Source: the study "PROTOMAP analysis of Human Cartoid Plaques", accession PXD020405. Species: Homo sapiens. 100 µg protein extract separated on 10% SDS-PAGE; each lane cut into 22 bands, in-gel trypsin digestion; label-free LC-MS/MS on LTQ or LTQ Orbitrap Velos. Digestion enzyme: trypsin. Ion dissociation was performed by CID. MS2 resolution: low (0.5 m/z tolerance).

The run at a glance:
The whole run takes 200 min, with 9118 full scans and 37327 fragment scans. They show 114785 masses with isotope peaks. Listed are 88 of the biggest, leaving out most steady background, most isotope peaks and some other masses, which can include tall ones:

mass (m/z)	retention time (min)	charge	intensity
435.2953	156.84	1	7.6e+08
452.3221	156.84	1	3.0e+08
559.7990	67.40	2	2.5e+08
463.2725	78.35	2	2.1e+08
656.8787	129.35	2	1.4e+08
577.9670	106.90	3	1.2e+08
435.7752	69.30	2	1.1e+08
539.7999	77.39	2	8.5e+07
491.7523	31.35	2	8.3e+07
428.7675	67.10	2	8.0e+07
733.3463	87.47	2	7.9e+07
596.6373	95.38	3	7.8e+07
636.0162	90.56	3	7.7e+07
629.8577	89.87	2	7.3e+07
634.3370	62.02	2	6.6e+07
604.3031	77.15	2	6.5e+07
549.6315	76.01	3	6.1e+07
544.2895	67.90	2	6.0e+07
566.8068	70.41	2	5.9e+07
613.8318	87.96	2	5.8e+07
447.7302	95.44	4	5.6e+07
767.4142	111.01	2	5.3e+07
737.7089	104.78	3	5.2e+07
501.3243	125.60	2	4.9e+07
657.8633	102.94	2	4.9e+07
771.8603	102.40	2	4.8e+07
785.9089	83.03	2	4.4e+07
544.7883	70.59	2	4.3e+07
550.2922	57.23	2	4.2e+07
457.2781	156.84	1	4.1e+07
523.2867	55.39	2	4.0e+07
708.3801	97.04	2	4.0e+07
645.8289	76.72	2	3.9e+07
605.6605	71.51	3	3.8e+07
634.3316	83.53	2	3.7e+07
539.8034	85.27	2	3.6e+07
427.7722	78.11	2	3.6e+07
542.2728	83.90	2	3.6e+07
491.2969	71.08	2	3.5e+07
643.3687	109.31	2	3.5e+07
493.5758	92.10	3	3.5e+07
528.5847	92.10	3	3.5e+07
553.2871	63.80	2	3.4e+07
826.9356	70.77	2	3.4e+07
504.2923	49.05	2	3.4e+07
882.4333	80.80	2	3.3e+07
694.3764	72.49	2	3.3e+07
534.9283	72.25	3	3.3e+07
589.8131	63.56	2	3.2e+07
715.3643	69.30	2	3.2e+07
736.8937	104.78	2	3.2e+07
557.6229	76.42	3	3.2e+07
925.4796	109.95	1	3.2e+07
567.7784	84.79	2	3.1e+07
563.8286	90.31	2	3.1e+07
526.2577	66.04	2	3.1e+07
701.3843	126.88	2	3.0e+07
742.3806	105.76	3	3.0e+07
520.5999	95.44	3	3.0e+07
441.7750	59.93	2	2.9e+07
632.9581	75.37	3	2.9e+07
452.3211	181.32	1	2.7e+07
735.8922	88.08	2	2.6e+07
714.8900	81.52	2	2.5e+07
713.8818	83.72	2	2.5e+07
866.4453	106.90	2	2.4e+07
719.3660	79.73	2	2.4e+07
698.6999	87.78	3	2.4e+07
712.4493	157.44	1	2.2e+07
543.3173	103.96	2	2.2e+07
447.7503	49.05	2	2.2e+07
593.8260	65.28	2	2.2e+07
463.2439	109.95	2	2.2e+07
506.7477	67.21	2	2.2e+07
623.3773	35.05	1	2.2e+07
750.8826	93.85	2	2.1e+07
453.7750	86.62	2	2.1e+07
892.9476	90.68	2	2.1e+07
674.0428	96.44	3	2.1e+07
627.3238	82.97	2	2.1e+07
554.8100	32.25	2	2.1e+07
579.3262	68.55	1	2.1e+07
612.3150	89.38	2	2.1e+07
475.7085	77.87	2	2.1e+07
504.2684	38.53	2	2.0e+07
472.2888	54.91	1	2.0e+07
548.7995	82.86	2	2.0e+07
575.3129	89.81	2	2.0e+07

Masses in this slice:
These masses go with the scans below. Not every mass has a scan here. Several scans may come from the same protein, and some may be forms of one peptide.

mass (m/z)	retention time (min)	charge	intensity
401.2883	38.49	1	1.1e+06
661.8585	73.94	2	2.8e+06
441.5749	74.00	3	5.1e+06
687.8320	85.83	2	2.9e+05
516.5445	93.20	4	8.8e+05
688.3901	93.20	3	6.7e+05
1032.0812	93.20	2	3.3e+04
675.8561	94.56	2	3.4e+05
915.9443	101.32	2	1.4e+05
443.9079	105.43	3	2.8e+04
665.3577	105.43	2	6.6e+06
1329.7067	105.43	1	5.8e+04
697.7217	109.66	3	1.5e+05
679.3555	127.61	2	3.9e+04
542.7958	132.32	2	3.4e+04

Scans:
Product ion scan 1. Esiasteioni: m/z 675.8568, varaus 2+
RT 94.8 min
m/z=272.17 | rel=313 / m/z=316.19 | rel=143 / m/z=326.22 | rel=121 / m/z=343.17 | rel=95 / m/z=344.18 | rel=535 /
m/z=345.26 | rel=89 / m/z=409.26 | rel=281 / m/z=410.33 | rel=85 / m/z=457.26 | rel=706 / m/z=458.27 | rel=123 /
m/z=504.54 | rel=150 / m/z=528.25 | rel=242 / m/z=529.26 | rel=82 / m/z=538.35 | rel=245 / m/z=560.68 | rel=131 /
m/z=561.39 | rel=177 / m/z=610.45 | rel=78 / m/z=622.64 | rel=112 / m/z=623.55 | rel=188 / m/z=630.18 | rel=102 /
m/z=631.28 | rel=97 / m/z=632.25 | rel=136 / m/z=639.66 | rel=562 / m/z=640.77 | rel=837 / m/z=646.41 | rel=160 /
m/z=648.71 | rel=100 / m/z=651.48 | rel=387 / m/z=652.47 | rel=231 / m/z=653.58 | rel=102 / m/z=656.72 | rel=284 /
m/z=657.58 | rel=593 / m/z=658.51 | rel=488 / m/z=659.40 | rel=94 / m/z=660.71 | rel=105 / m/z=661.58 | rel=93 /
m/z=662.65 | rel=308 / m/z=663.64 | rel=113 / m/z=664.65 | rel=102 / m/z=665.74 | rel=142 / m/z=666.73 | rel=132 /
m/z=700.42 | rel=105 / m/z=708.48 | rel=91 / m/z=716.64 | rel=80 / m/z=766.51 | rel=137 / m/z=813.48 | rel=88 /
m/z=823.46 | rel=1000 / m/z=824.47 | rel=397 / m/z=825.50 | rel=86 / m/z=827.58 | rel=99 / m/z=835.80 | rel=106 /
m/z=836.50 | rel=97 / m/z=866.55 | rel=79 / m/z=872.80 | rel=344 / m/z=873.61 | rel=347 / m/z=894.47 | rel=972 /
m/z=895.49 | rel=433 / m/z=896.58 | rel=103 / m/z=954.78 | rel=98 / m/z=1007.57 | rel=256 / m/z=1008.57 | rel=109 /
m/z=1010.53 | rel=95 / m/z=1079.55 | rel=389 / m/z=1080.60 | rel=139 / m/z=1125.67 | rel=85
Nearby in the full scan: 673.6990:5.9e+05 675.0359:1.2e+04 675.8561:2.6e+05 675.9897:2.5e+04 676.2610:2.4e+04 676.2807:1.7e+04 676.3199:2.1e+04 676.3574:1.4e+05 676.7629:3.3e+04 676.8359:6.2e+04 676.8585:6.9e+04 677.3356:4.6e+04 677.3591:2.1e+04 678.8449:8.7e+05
Peptide: [Formyl]-TTLLAGDIEHPR
Certainty: good, 90%
Alternative assignments: none
Source protein: Prolow-density lipoprotein receptor-related protein 1 (LRP1, Q07954)
Ions assigned: 272.17 (y2), 409.26 (y3), 538.35 (y4), 651.48 (y5), 766.51 (y6), 823.46 (y7), 894.47 (y8), 1007.57 (y9), 504.54 (y9++), 344.18 (b3), 457.26 (b4), 528.25 (b5), 700.42 (b7), 813.48 (b8), 1079.55 (b10), 326.22 (b3-H2O), 316.19 (a3), 410.33 (y3 13C), 458.27 (b4 13C), 529.26 (b5 13C), 824.47 (y7 13C), 895.49 (y8 13C), 1008.57 (y9 13C), 1080.60 (b10 13C)

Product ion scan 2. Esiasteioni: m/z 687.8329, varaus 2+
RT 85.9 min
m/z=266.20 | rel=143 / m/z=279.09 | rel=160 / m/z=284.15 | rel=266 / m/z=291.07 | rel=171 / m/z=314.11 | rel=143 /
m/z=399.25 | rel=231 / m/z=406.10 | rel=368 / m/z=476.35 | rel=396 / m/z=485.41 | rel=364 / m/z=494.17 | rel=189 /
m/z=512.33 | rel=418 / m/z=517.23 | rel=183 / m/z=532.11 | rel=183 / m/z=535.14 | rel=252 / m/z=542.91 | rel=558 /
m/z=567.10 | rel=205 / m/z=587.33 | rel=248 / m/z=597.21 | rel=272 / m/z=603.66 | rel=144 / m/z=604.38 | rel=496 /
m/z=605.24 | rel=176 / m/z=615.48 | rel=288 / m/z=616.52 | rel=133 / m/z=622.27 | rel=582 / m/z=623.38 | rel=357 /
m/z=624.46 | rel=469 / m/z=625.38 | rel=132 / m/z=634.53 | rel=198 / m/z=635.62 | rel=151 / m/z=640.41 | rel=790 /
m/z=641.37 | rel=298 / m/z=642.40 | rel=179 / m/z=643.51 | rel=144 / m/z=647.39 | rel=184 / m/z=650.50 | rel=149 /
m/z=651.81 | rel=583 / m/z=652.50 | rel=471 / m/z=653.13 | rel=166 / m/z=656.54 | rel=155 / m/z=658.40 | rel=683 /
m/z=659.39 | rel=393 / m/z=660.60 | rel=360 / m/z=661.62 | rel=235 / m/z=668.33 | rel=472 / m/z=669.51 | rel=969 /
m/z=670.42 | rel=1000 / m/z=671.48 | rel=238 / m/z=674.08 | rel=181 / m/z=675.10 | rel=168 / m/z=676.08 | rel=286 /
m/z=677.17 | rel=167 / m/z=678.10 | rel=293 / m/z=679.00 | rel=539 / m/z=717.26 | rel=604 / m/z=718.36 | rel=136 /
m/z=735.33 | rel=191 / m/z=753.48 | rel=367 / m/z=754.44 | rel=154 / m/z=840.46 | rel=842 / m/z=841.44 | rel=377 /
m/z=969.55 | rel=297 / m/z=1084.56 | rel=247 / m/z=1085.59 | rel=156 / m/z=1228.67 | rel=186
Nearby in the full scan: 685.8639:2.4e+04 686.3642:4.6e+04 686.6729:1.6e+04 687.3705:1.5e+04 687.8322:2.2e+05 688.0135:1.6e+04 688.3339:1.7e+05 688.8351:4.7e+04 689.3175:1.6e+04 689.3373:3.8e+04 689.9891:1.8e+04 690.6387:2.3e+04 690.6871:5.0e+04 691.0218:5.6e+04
Peptide: [Formyl]-VYDESIQLDHK
Certainty: good, 85%
Alternative assignments: none of these [speculative, 15%]
Source protein: Prolow-density lipoprotein receptor-related protein 1 (LRP1, Q07954)
Ions assigned: 284.15 (y2), 399.25 (y3), 512.33 (y4), 640.41 (y5), 753.48 (y6), 840.46 (y7), 969.55 (y8), 485.41 (y8++), 1084.56 (y9), 542.91 (y9++), 624.46 (y10++), 291.07 (b2), 406.10 (b3), 535.14 (b4), 622.27 (b5), 735.33 (b6), 1228.67 (b10), 266.20 (y2-H2O), 517.23 (b4-H2O), 679.00 (precursor-H2O++), 641.37 (y5 13C), 754.44 (y6 13C), 841.44 (y7 13C), 1085.59 (y9 13C)

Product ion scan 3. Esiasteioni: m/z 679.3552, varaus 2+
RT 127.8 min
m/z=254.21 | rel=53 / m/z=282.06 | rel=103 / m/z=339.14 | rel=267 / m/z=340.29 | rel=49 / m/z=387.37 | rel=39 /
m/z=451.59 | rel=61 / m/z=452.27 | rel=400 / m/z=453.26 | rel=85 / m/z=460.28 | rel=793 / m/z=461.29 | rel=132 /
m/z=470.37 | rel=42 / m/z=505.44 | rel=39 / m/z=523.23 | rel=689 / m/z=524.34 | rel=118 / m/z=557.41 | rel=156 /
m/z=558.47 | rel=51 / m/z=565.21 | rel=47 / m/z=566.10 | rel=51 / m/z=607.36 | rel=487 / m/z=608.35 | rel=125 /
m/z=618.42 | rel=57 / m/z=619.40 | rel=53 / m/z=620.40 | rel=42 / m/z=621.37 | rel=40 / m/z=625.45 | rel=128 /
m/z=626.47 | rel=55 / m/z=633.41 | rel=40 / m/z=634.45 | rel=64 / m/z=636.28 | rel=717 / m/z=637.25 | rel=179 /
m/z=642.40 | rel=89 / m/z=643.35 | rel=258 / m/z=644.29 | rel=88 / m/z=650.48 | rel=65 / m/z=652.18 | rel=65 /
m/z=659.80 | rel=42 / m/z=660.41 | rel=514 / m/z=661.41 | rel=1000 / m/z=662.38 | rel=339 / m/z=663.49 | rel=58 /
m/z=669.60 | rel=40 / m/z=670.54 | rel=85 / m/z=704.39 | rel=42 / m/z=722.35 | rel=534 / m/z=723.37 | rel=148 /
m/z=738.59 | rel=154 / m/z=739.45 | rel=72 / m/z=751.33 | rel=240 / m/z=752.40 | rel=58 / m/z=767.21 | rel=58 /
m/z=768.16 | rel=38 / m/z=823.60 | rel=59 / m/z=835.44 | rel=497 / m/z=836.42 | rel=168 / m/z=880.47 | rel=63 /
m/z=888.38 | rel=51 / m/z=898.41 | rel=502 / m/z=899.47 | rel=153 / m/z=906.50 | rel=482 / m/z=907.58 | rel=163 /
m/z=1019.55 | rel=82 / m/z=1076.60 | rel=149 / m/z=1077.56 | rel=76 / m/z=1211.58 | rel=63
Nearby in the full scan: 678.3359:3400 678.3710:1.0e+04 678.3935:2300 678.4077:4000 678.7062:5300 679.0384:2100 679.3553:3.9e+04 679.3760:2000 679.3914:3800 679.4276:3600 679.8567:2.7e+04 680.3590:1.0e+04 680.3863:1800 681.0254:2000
Peptide: [Formyl]-GPVGLAIDFPESK
Certainty: good, 90%
Alternative assignments: none
Source protein: Prolow-density lipoprotein receptor-related protein 1 (LRP1, Q07954)
Ions assigned: 460.28 (y4), 607.36 (y5), 722.35 (y6), 835.44 (y7), 906.50 (y8), 1019.55 (y9), 1076.60 (y10), 282.06 (b3), 339.14 (b4), 452.27 (b5), 523.23 (b6), 636.28 (b7), 751.33 (b8), 898.41 (b9), 1211.58 (b12), 704.39 (y6-H2O), 888.38 (y8-H2O), 505.44 (b6-H2O), 618.42 (b7-H2O), 880.47 (b9-H2O), 254.21 (a3), 670.54 (precursor-H2O++), 453.26 (b5 13C), 461.29 (y4 13C), 524.34 (b6 13C), 608.35 (y5 13C), 637.25 (b7 13C), 723.37 (y6 13C), 752.40 (b8 13C), 836.42 (y7 13C), 899.47 (b9 13C), 907.58 (y8 13C), 1077.56 (y10 13C)

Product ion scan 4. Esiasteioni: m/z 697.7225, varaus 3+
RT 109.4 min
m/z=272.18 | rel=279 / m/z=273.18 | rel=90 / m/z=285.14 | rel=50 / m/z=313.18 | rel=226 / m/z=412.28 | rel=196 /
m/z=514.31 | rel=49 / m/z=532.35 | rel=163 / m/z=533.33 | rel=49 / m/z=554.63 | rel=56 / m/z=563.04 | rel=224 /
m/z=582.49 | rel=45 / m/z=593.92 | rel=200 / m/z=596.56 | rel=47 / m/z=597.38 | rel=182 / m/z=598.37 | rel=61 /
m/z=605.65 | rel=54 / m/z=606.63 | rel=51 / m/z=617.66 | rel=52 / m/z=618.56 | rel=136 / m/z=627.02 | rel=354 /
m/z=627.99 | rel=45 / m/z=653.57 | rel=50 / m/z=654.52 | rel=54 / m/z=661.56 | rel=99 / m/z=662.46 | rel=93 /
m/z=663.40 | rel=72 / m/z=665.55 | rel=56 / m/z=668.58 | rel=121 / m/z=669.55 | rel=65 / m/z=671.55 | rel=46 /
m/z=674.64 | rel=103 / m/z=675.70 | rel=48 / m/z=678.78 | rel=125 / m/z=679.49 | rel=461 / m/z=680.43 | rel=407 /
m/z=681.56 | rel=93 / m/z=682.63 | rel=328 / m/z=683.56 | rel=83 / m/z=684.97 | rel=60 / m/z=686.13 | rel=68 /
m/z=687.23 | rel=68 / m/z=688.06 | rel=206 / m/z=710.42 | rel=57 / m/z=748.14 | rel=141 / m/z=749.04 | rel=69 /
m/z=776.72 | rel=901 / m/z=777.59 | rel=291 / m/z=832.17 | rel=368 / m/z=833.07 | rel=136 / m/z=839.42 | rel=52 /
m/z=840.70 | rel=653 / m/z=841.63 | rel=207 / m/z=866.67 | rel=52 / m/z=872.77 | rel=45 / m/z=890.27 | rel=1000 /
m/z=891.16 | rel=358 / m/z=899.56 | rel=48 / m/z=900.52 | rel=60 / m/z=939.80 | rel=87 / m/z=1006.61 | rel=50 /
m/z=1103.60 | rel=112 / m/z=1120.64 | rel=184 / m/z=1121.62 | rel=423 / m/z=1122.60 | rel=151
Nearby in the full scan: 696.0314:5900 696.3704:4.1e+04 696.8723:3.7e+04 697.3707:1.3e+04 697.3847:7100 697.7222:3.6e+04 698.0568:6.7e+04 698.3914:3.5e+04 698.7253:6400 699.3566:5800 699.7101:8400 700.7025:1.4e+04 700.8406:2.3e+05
Peptide: [Formyl]-NAVVQGLEQPHGLVVHPLR
Certainty: fair, 80%
Alternative assignments: none of these [speculative, 20%]
Source protein: Prolow-density lipoprotein receptor-related protein 1 (LRP1, Q07954), if the peptide is right
Ions assigned: 514.31 (y9++), 563.04 (y10++), 748.14 (y13++), 776.72 (y14++), 840.70 (y15++), 890.27 (y16++), 593.92 (y16+++), 939.80 (y17++), 313.18 (b3), 412.28 (b4), 597.38 (b6), 710.42 (b7), 839.42 (b8), 285.14 (a3), 627.02 (y11++ or y17+++), 598.37 (b6 13C)

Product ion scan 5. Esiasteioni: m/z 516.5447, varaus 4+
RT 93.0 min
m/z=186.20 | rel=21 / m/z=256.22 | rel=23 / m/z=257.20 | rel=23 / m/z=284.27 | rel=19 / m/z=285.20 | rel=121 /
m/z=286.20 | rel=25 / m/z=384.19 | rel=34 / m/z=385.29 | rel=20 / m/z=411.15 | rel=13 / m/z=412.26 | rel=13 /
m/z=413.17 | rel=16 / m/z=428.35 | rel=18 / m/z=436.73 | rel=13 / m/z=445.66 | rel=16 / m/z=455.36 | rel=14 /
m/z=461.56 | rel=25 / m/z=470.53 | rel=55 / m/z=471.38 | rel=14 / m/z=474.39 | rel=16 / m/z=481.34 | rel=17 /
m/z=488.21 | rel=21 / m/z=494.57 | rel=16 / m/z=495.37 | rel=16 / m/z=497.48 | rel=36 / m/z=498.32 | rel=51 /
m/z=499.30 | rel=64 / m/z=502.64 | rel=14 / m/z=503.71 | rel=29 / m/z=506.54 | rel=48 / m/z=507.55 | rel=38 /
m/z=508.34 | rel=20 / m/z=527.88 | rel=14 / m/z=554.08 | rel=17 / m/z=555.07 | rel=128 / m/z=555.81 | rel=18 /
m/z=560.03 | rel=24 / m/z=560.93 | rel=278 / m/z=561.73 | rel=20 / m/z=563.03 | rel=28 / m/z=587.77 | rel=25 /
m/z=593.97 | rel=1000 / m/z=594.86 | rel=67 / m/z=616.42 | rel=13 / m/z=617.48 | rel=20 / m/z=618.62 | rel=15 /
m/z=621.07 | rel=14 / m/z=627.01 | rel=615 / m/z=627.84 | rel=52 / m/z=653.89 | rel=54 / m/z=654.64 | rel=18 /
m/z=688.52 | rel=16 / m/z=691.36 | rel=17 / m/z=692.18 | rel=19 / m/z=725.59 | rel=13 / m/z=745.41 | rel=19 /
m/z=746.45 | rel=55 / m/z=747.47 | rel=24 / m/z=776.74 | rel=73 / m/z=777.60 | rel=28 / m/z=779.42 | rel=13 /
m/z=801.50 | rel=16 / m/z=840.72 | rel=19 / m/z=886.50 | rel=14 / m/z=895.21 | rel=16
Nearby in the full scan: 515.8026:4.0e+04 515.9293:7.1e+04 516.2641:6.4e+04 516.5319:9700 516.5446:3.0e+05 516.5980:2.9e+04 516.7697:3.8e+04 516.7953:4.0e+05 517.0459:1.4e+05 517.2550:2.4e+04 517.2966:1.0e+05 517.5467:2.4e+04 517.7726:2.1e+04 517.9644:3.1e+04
Peptide: NAVVQGLEQPHGLVVHPLR
Certainty: firm, 99%
Alternative assignments: none
Source protein: Prolow-density lipoprotein receptor-related protein 1 (LRP1, Q07954)
Ions assigned: 563.03 (y10++), 627.01 (y11++), 776.74 (y14++), 560.93 (y15+++), 593.97 (y16+++), 186.20 (b2), 285.20 (b3), 384.19 (b4)

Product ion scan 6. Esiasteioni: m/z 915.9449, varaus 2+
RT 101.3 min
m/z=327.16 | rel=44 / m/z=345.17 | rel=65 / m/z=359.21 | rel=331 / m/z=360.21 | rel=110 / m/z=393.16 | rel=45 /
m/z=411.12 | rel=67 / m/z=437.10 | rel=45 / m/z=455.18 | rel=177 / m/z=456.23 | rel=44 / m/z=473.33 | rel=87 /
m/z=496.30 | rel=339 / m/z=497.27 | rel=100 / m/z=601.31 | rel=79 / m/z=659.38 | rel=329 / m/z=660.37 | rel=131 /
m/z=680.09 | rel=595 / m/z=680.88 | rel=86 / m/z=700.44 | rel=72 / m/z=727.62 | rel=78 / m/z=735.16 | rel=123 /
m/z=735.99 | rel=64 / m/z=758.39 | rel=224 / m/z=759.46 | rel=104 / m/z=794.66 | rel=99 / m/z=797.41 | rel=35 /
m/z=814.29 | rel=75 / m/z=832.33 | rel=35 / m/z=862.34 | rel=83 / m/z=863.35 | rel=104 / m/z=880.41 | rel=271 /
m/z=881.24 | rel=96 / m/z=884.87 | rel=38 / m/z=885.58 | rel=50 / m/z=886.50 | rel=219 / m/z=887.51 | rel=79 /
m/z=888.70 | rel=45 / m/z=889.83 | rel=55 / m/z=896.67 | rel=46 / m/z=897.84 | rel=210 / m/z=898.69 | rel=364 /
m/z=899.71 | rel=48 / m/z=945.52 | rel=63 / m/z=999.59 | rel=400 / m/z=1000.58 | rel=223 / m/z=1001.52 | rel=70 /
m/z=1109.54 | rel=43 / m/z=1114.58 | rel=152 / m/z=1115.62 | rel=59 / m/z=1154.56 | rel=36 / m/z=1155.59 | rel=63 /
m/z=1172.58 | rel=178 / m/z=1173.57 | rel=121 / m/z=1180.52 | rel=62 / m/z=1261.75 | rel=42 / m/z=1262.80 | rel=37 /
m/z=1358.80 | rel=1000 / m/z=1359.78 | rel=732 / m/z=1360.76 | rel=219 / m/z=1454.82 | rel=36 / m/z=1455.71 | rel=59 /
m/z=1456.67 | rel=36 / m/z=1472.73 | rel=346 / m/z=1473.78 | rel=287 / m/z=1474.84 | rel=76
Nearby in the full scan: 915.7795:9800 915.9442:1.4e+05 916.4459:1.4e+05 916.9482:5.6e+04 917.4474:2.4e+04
Peptide: [Formyl]-TNTQPFDLQVYHPSR
Certainty: fair, 80%
Alternative assignments: T[Formyl]NTQPFDLQVYHPSR [speculative, 5%]; none of these [speculative, 15%]
Source protein: Prolow-density lipoprotein receptor-related protein 1 (LRP1, Q07954)
Ions assigned, taking the likeliest candidate: 359.21 (y3), 496.30 (y4), 659.38 (y5), 758.39 (y6), 886.50 (y7), 999.59 (y8), 1114.58 (y9), 1261.75 (y10), 1358.80 (y11), 680.09 (y11++), 794.66 (y13++), 345.17 (b3), 473.33 (b4), 832.33 (b7), 945.52 (b8), 1172.58 (b10), 1472.73 (b12), 327.16 (b3-H2O), 455.18 (b4-H2O), 700.44 (b6-NH3), 814.29 (b7-H2O), 1154.56 (b10-H2O), 1155.59 (b10-NH3), 1454.82 (b12-H2O), 1455.71 (b12-NH3), 360.21 (y3 13C), 497.27 (y4 13C), 660.37 (y5 13C), 759.46 (y6 13C), 887.51 (y7 13C), 1000.58 (y8 13C), 1115.62 (y9 13C), 1173.57 (b10 13C), 1262.80 (y10 13C), 1359.78 (y11 13C), 1456.67 (b12-NH3 13C), 1473.78 (b12 13C)

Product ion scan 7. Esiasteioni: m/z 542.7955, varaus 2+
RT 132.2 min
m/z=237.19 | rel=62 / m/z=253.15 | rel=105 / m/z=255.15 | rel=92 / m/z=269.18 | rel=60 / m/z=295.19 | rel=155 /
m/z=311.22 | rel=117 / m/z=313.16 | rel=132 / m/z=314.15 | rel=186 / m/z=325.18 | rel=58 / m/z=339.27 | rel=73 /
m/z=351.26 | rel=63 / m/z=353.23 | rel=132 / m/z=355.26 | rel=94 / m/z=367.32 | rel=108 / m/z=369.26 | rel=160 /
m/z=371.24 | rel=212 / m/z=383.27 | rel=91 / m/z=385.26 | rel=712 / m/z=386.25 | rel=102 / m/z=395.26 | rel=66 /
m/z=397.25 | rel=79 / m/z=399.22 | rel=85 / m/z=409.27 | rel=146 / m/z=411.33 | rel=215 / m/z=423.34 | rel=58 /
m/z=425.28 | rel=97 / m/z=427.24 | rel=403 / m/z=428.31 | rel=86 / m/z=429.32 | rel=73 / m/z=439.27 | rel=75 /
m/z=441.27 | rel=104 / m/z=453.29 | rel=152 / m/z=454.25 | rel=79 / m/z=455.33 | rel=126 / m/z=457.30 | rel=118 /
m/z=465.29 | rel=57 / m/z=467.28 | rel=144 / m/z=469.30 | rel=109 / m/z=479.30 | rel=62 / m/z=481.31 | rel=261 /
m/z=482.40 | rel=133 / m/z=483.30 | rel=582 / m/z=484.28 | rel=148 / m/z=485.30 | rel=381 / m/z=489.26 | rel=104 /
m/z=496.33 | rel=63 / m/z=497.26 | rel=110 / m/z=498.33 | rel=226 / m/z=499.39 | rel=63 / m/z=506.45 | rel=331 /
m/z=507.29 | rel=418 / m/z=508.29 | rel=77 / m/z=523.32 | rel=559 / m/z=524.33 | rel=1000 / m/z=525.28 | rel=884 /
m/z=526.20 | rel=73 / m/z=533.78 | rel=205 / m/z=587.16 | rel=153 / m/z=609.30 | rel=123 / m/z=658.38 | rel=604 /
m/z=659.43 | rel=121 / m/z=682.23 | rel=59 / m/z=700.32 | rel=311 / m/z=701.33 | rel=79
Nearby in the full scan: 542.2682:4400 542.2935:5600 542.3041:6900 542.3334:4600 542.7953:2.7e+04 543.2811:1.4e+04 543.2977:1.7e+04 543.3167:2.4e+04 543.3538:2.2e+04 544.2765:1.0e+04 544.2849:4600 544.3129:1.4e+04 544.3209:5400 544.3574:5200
Peptide: [Formyl]-LDGLC[Carbamidomethyl]IPLR
Certainty: good, 90%
Alternative assignments: none
Source protein: Prolow-density lipoprotein receptor-related protein 1 (LRP1, Q07954)
Ions assigned: 385.26 (y3), 498.33 (y4), 658.38 (y5), 314.15 (b3), 427.24 (b4), 587.16 (b5), 700.32 (b6), 481.31 (y4-NH3), 409.27 (b4-H2O), 682.23 (b6-H2O), 533.78 (precursor-H2O++), 386.25 (y3 13C), 428.31 (b4 13C), 499.39 (y4 13C), 659.43 (y5 13C), 701.33 (b6 13C)

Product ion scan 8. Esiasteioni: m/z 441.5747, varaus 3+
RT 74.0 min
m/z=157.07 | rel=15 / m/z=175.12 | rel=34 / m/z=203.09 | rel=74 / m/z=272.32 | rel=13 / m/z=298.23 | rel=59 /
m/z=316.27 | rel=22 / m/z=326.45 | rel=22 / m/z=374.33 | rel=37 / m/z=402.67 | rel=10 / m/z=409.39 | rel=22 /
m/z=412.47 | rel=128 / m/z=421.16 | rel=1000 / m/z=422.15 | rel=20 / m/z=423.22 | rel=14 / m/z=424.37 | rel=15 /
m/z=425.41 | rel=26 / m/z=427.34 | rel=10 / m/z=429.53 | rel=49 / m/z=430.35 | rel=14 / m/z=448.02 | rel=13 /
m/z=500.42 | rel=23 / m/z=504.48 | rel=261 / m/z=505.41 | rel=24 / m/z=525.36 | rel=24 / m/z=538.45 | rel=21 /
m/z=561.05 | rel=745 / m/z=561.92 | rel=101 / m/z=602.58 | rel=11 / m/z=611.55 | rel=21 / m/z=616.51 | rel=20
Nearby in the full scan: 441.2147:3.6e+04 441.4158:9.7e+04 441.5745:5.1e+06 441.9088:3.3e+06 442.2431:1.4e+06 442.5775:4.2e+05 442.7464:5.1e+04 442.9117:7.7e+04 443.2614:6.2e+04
Compared with scan 1, this peptide measures about 28.00 Da lighter. Recurring here: that scan's y3, y4 and y9++. Shifted by that mass: that scan's b3 to 316.27, b4 to 429.53, b5 to 500.42.
Peptide: TTLLAGDIEHPR
Certainty: firm, 99%
Alternative assignments: none
Source protein: Prolow-density lipoprotein receptor-related protein 1 (LRP1, Q07954)
Ions assigned: 409.39 (y3), 538.45 (y4), 326.45 (y5++), 412.47 (y7++), 504.48 (y9++), 561.05 (y10++), 611.55 (y11++), 203.09 (b2), 316.27 (b3), 429.53 (b4), 500.42 (b5), 298.23 (b3-H2O), 430.35 (b4 13C)

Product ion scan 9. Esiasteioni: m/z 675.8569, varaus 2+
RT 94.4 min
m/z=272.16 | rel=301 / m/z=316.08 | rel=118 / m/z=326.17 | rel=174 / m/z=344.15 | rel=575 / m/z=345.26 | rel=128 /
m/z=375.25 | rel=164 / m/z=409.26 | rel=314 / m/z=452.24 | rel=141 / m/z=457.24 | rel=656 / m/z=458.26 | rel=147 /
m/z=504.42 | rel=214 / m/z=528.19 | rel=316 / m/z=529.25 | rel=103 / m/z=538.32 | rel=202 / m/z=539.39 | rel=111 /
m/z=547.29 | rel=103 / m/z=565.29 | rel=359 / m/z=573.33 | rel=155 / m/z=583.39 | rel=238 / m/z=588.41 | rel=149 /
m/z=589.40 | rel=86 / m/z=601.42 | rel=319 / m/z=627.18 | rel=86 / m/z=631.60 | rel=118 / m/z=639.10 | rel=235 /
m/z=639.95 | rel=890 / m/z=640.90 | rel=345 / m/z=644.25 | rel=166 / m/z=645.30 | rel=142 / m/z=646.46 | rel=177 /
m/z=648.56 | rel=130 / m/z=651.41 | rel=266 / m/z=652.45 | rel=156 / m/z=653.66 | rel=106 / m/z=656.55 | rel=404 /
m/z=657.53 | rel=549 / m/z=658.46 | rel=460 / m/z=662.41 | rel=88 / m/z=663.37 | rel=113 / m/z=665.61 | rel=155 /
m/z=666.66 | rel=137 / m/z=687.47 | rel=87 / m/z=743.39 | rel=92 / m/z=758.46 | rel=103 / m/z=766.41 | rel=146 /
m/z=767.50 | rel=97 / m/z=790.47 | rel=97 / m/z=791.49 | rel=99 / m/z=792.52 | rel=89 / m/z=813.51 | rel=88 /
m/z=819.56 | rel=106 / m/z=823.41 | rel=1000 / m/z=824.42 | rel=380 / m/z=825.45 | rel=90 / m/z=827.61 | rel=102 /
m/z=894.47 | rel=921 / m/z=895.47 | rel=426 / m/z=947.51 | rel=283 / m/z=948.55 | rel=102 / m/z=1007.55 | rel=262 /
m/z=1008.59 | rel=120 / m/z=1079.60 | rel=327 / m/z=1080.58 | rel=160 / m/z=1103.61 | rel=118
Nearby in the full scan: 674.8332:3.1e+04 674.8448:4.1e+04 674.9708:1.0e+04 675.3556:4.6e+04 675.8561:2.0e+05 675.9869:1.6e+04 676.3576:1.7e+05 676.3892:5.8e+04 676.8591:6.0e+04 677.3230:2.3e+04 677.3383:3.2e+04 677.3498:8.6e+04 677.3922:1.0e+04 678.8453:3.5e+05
Same precursor as scan 1 and at about the same time. Recurring here: scan 1's y3, y4, y5, y6, y7, y8, y9 and y9++.
Peptide: [Formyl]-TTLLAGDIEHPR
Certainty: good, 85%
Alternative assignments: none of these [speculative, 15%]
Source protein: Prolow-density lipoprotein receptor-related protein 1 (LRP1, Q07954)
Ions assigned: 272.16 (y2), 409.26 (y3), 538.32 (y4), 651.41 (y5), 766.41 (y6), 823.41 (y7), 894.47 (y8), 1007.55 (y9), 504.42 (y9++), 344.15 (b3), 457.24 (b4), 528.19 (b5), 813.51 (b8), 1079.60 (b10), 1103.61 (y10-NH3), 326.17 (b3-H2O), 458.26 (b4 13C), 529.25 (b5 13C), 824.42 (y7 13C), 895.47 (y8 13C), 1008.59 (y9 13C), 1080.58 (b10 13C)

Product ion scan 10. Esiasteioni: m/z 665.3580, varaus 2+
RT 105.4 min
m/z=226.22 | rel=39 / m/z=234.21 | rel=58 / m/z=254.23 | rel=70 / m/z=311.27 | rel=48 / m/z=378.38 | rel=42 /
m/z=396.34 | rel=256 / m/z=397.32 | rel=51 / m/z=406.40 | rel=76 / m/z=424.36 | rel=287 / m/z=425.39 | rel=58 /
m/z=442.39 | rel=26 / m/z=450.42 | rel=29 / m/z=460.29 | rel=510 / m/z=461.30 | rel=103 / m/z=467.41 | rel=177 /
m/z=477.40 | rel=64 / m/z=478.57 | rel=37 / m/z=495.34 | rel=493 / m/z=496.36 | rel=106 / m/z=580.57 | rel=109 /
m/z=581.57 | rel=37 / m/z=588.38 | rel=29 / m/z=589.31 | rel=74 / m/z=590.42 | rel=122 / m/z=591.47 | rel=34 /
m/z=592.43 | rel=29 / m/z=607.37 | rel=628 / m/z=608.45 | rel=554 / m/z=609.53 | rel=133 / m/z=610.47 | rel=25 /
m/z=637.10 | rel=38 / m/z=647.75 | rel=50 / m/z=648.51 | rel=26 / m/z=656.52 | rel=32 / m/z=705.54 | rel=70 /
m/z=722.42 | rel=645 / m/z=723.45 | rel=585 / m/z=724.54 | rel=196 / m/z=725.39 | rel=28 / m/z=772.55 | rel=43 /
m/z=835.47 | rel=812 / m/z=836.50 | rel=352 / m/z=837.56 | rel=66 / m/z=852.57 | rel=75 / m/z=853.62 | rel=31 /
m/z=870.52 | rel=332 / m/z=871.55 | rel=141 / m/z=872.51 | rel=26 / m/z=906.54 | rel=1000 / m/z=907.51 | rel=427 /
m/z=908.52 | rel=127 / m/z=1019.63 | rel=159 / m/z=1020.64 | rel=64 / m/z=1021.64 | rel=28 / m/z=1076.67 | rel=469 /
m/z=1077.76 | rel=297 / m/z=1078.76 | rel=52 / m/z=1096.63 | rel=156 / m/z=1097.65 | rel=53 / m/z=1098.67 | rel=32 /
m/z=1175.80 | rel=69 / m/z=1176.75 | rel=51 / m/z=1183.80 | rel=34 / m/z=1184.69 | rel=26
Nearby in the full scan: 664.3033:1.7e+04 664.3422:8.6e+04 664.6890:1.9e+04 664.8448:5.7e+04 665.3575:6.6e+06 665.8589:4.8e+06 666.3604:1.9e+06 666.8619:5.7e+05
Compared with scan 3, the neutral mass is about 27.99 Da lighter. Recurring here: scan 3's y4, y5, y6, y7, y8, y9 and y10. Moved by the same mass: scan 3's b3 to 254.23, b4 to 311.27, b5 to 424.36, b6 to 495.34, b9 to 870.52.
Peptide: GPVGLAIDFPESK
Certainty: firm, 99%
Alternative assignments: none
Source protein: Prolow-density lipoprotein receptor-related protein 1 (LRP1, Q07954)
Ions assigned: 234.21 (y2), 460.29 (y4), 607.37 (y5), 722.42 (y6), 835.47 (y7), 906.54 (y8), 1019.63 (y9), 1076.67 (y10), 1175.80 (y11), 588.38 (y11++), 637.10 (y12++), 254.23 (b3), 311.27 (b4), 424.36 (b5), 495.34 (b6), 870.52 (b9), 1096.63 (b11), 1183.80 (b12), 589.31 (y5-H2O), 406.40 (b5-H2O), 477.40 (b6-H2O), 590.42 (b7-H2O), 705.54 (b8-H2O), 852.57 (b9-H2O), 226.22 (a3), 396.34 (a5), 467.41 (a6), 656.52 (precursor-H2O++), 425.39 (b5 13C), 461.30 (y4 13C), 496.36 (b6 13C), 591.47 (b7-H2O 13C), 836.50 (y7 13C), 853.62 (b9-H2O 13C), 871.55 (b9 13C), 907.51 (y8 13C), 1020.64 (y9 13C), 1077.76 (y10 13C), 1097.65 (b11 13C), 1176.75 (y11 13C), 1184.69 (b12 13C)

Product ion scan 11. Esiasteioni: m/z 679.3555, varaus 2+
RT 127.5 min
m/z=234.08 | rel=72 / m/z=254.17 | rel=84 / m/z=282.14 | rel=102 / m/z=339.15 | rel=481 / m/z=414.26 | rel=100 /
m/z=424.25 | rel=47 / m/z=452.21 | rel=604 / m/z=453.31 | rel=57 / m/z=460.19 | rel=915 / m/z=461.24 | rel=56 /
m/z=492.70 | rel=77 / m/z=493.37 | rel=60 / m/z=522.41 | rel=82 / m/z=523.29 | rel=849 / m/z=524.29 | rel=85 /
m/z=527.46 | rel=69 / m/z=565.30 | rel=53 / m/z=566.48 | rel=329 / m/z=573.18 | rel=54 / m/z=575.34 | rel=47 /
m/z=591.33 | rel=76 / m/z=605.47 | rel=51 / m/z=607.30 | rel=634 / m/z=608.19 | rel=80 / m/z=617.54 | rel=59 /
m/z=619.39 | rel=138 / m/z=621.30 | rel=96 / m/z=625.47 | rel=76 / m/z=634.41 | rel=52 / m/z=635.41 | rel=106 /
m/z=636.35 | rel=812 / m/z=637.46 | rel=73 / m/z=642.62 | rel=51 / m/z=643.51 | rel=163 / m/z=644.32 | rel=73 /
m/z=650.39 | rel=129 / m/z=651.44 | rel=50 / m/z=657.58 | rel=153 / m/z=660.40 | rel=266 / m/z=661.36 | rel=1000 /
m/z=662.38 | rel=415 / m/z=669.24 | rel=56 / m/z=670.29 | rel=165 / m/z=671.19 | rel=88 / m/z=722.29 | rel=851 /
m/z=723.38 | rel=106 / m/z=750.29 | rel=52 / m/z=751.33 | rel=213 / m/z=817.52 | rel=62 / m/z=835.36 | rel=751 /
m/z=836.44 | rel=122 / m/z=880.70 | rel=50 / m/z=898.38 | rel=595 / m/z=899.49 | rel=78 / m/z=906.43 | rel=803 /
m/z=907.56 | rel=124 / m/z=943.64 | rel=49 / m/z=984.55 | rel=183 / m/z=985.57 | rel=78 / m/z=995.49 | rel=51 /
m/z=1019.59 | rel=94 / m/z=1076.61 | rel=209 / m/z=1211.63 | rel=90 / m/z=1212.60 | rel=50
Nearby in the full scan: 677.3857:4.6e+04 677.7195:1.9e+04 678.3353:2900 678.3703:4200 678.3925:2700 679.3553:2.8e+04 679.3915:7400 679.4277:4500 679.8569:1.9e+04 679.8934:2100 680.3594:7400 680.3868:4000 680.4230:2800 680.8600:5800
The same precursor as scan 3 and at about the same time. Shared peaks include scan 3's b12, y4, y5, y6, y7, y8, y9 and y10.
Peptide: [Formyl]-GPVGLAIDFPESK
Certainty: good, 90%
Alternative assignments: none
Source protein: Prolow-density lipoprotein receptor-related protein 1 (LRP1, Q07954)
Ions assigned: 234.08 (y2), 460.19 (y4), 607.30 (y5), 722.29 (y6), 835.36 (y7), 906.43 (y8), 1019.59 (y9), 1076.61 (y10), 282.14 (b3), 339.15 (b4), 452.21 (b5), 523.29 (b6), 636.35 (b7), 751.33 (b8), 898.38 (b9), 995.49 (b10), 1211.63 (b12), 817.52 (y7-H2O), 254.17 (a3), 424.25 (a5), 670.29 (precursor-H2O++), 453.31 (b5 13C), 461.24 (y4 13C), 524.29 (b6 13C), 608.19 (y5 13C), 637.46 (b7 13C), 723.38 (y6 13C), 836.44 (y7 13C), 899.49 (b9 13C), 907.56 (y8 13C), 1212.60 (b12 13C)

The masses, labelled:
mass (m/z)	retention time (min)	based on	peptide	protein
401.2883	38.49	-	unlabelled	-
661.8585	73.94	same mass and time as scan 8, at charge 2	TTLLAGDIEHPR	LRP1
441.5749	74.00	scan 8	TTLLAGDIEHPR	LRP1
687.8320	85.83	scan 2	[Formyl]-VYDESIQLDHK	LRP1
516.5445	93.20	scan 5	NAVVQGLEQPHGLVVHPLR	LRP1
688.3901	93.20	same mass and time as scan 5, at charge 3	NAVVQGLEQPHGLVVHPLR	LRP1
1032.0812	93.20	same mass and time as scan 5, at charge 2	NAVVQGLEQPHGLVVHPLR	LRP1
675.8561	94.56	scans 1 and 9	[Formyl]-TTLLAGDIEHPR	LRP1
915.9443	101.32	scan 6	[Formyl]-TNTQPFDLQVYHPSR (site uncertain)	LRP1
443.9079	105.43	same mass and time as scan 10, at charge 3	GPVGLAIDFPESK	LRP1
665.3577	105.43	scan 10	GPVGLAIDFPESK	LRP1
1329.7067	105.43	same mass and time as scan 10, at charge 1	GPVGLAIDFPESK	LRP1
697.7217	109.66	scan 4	[Formyl]-NAVVQGLEQPHGLVVHPLR (uncertain)	LRP1, if the peptide is right
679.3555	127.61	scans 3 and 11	[Formyl]-GPVGLAIDFPESK	LRP1
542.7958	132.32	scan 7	[Formyl]-LDGLC[Carbamidomethyl]IPLR	LRP1

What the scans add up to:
- Scans 1, 2, 3, 5, 6, 7, 8, 9, 10 and 11: 6 peptides of Prolow-density lipoprotein receptor-related protein 1 (LRP1, Q07954). These scans cover residues 1071-1079, 1379-1390, 1518-1532, 1695-1713, 1743-1755 and 1835-1845 of its 4544 residues. Scan 4 may belong here too.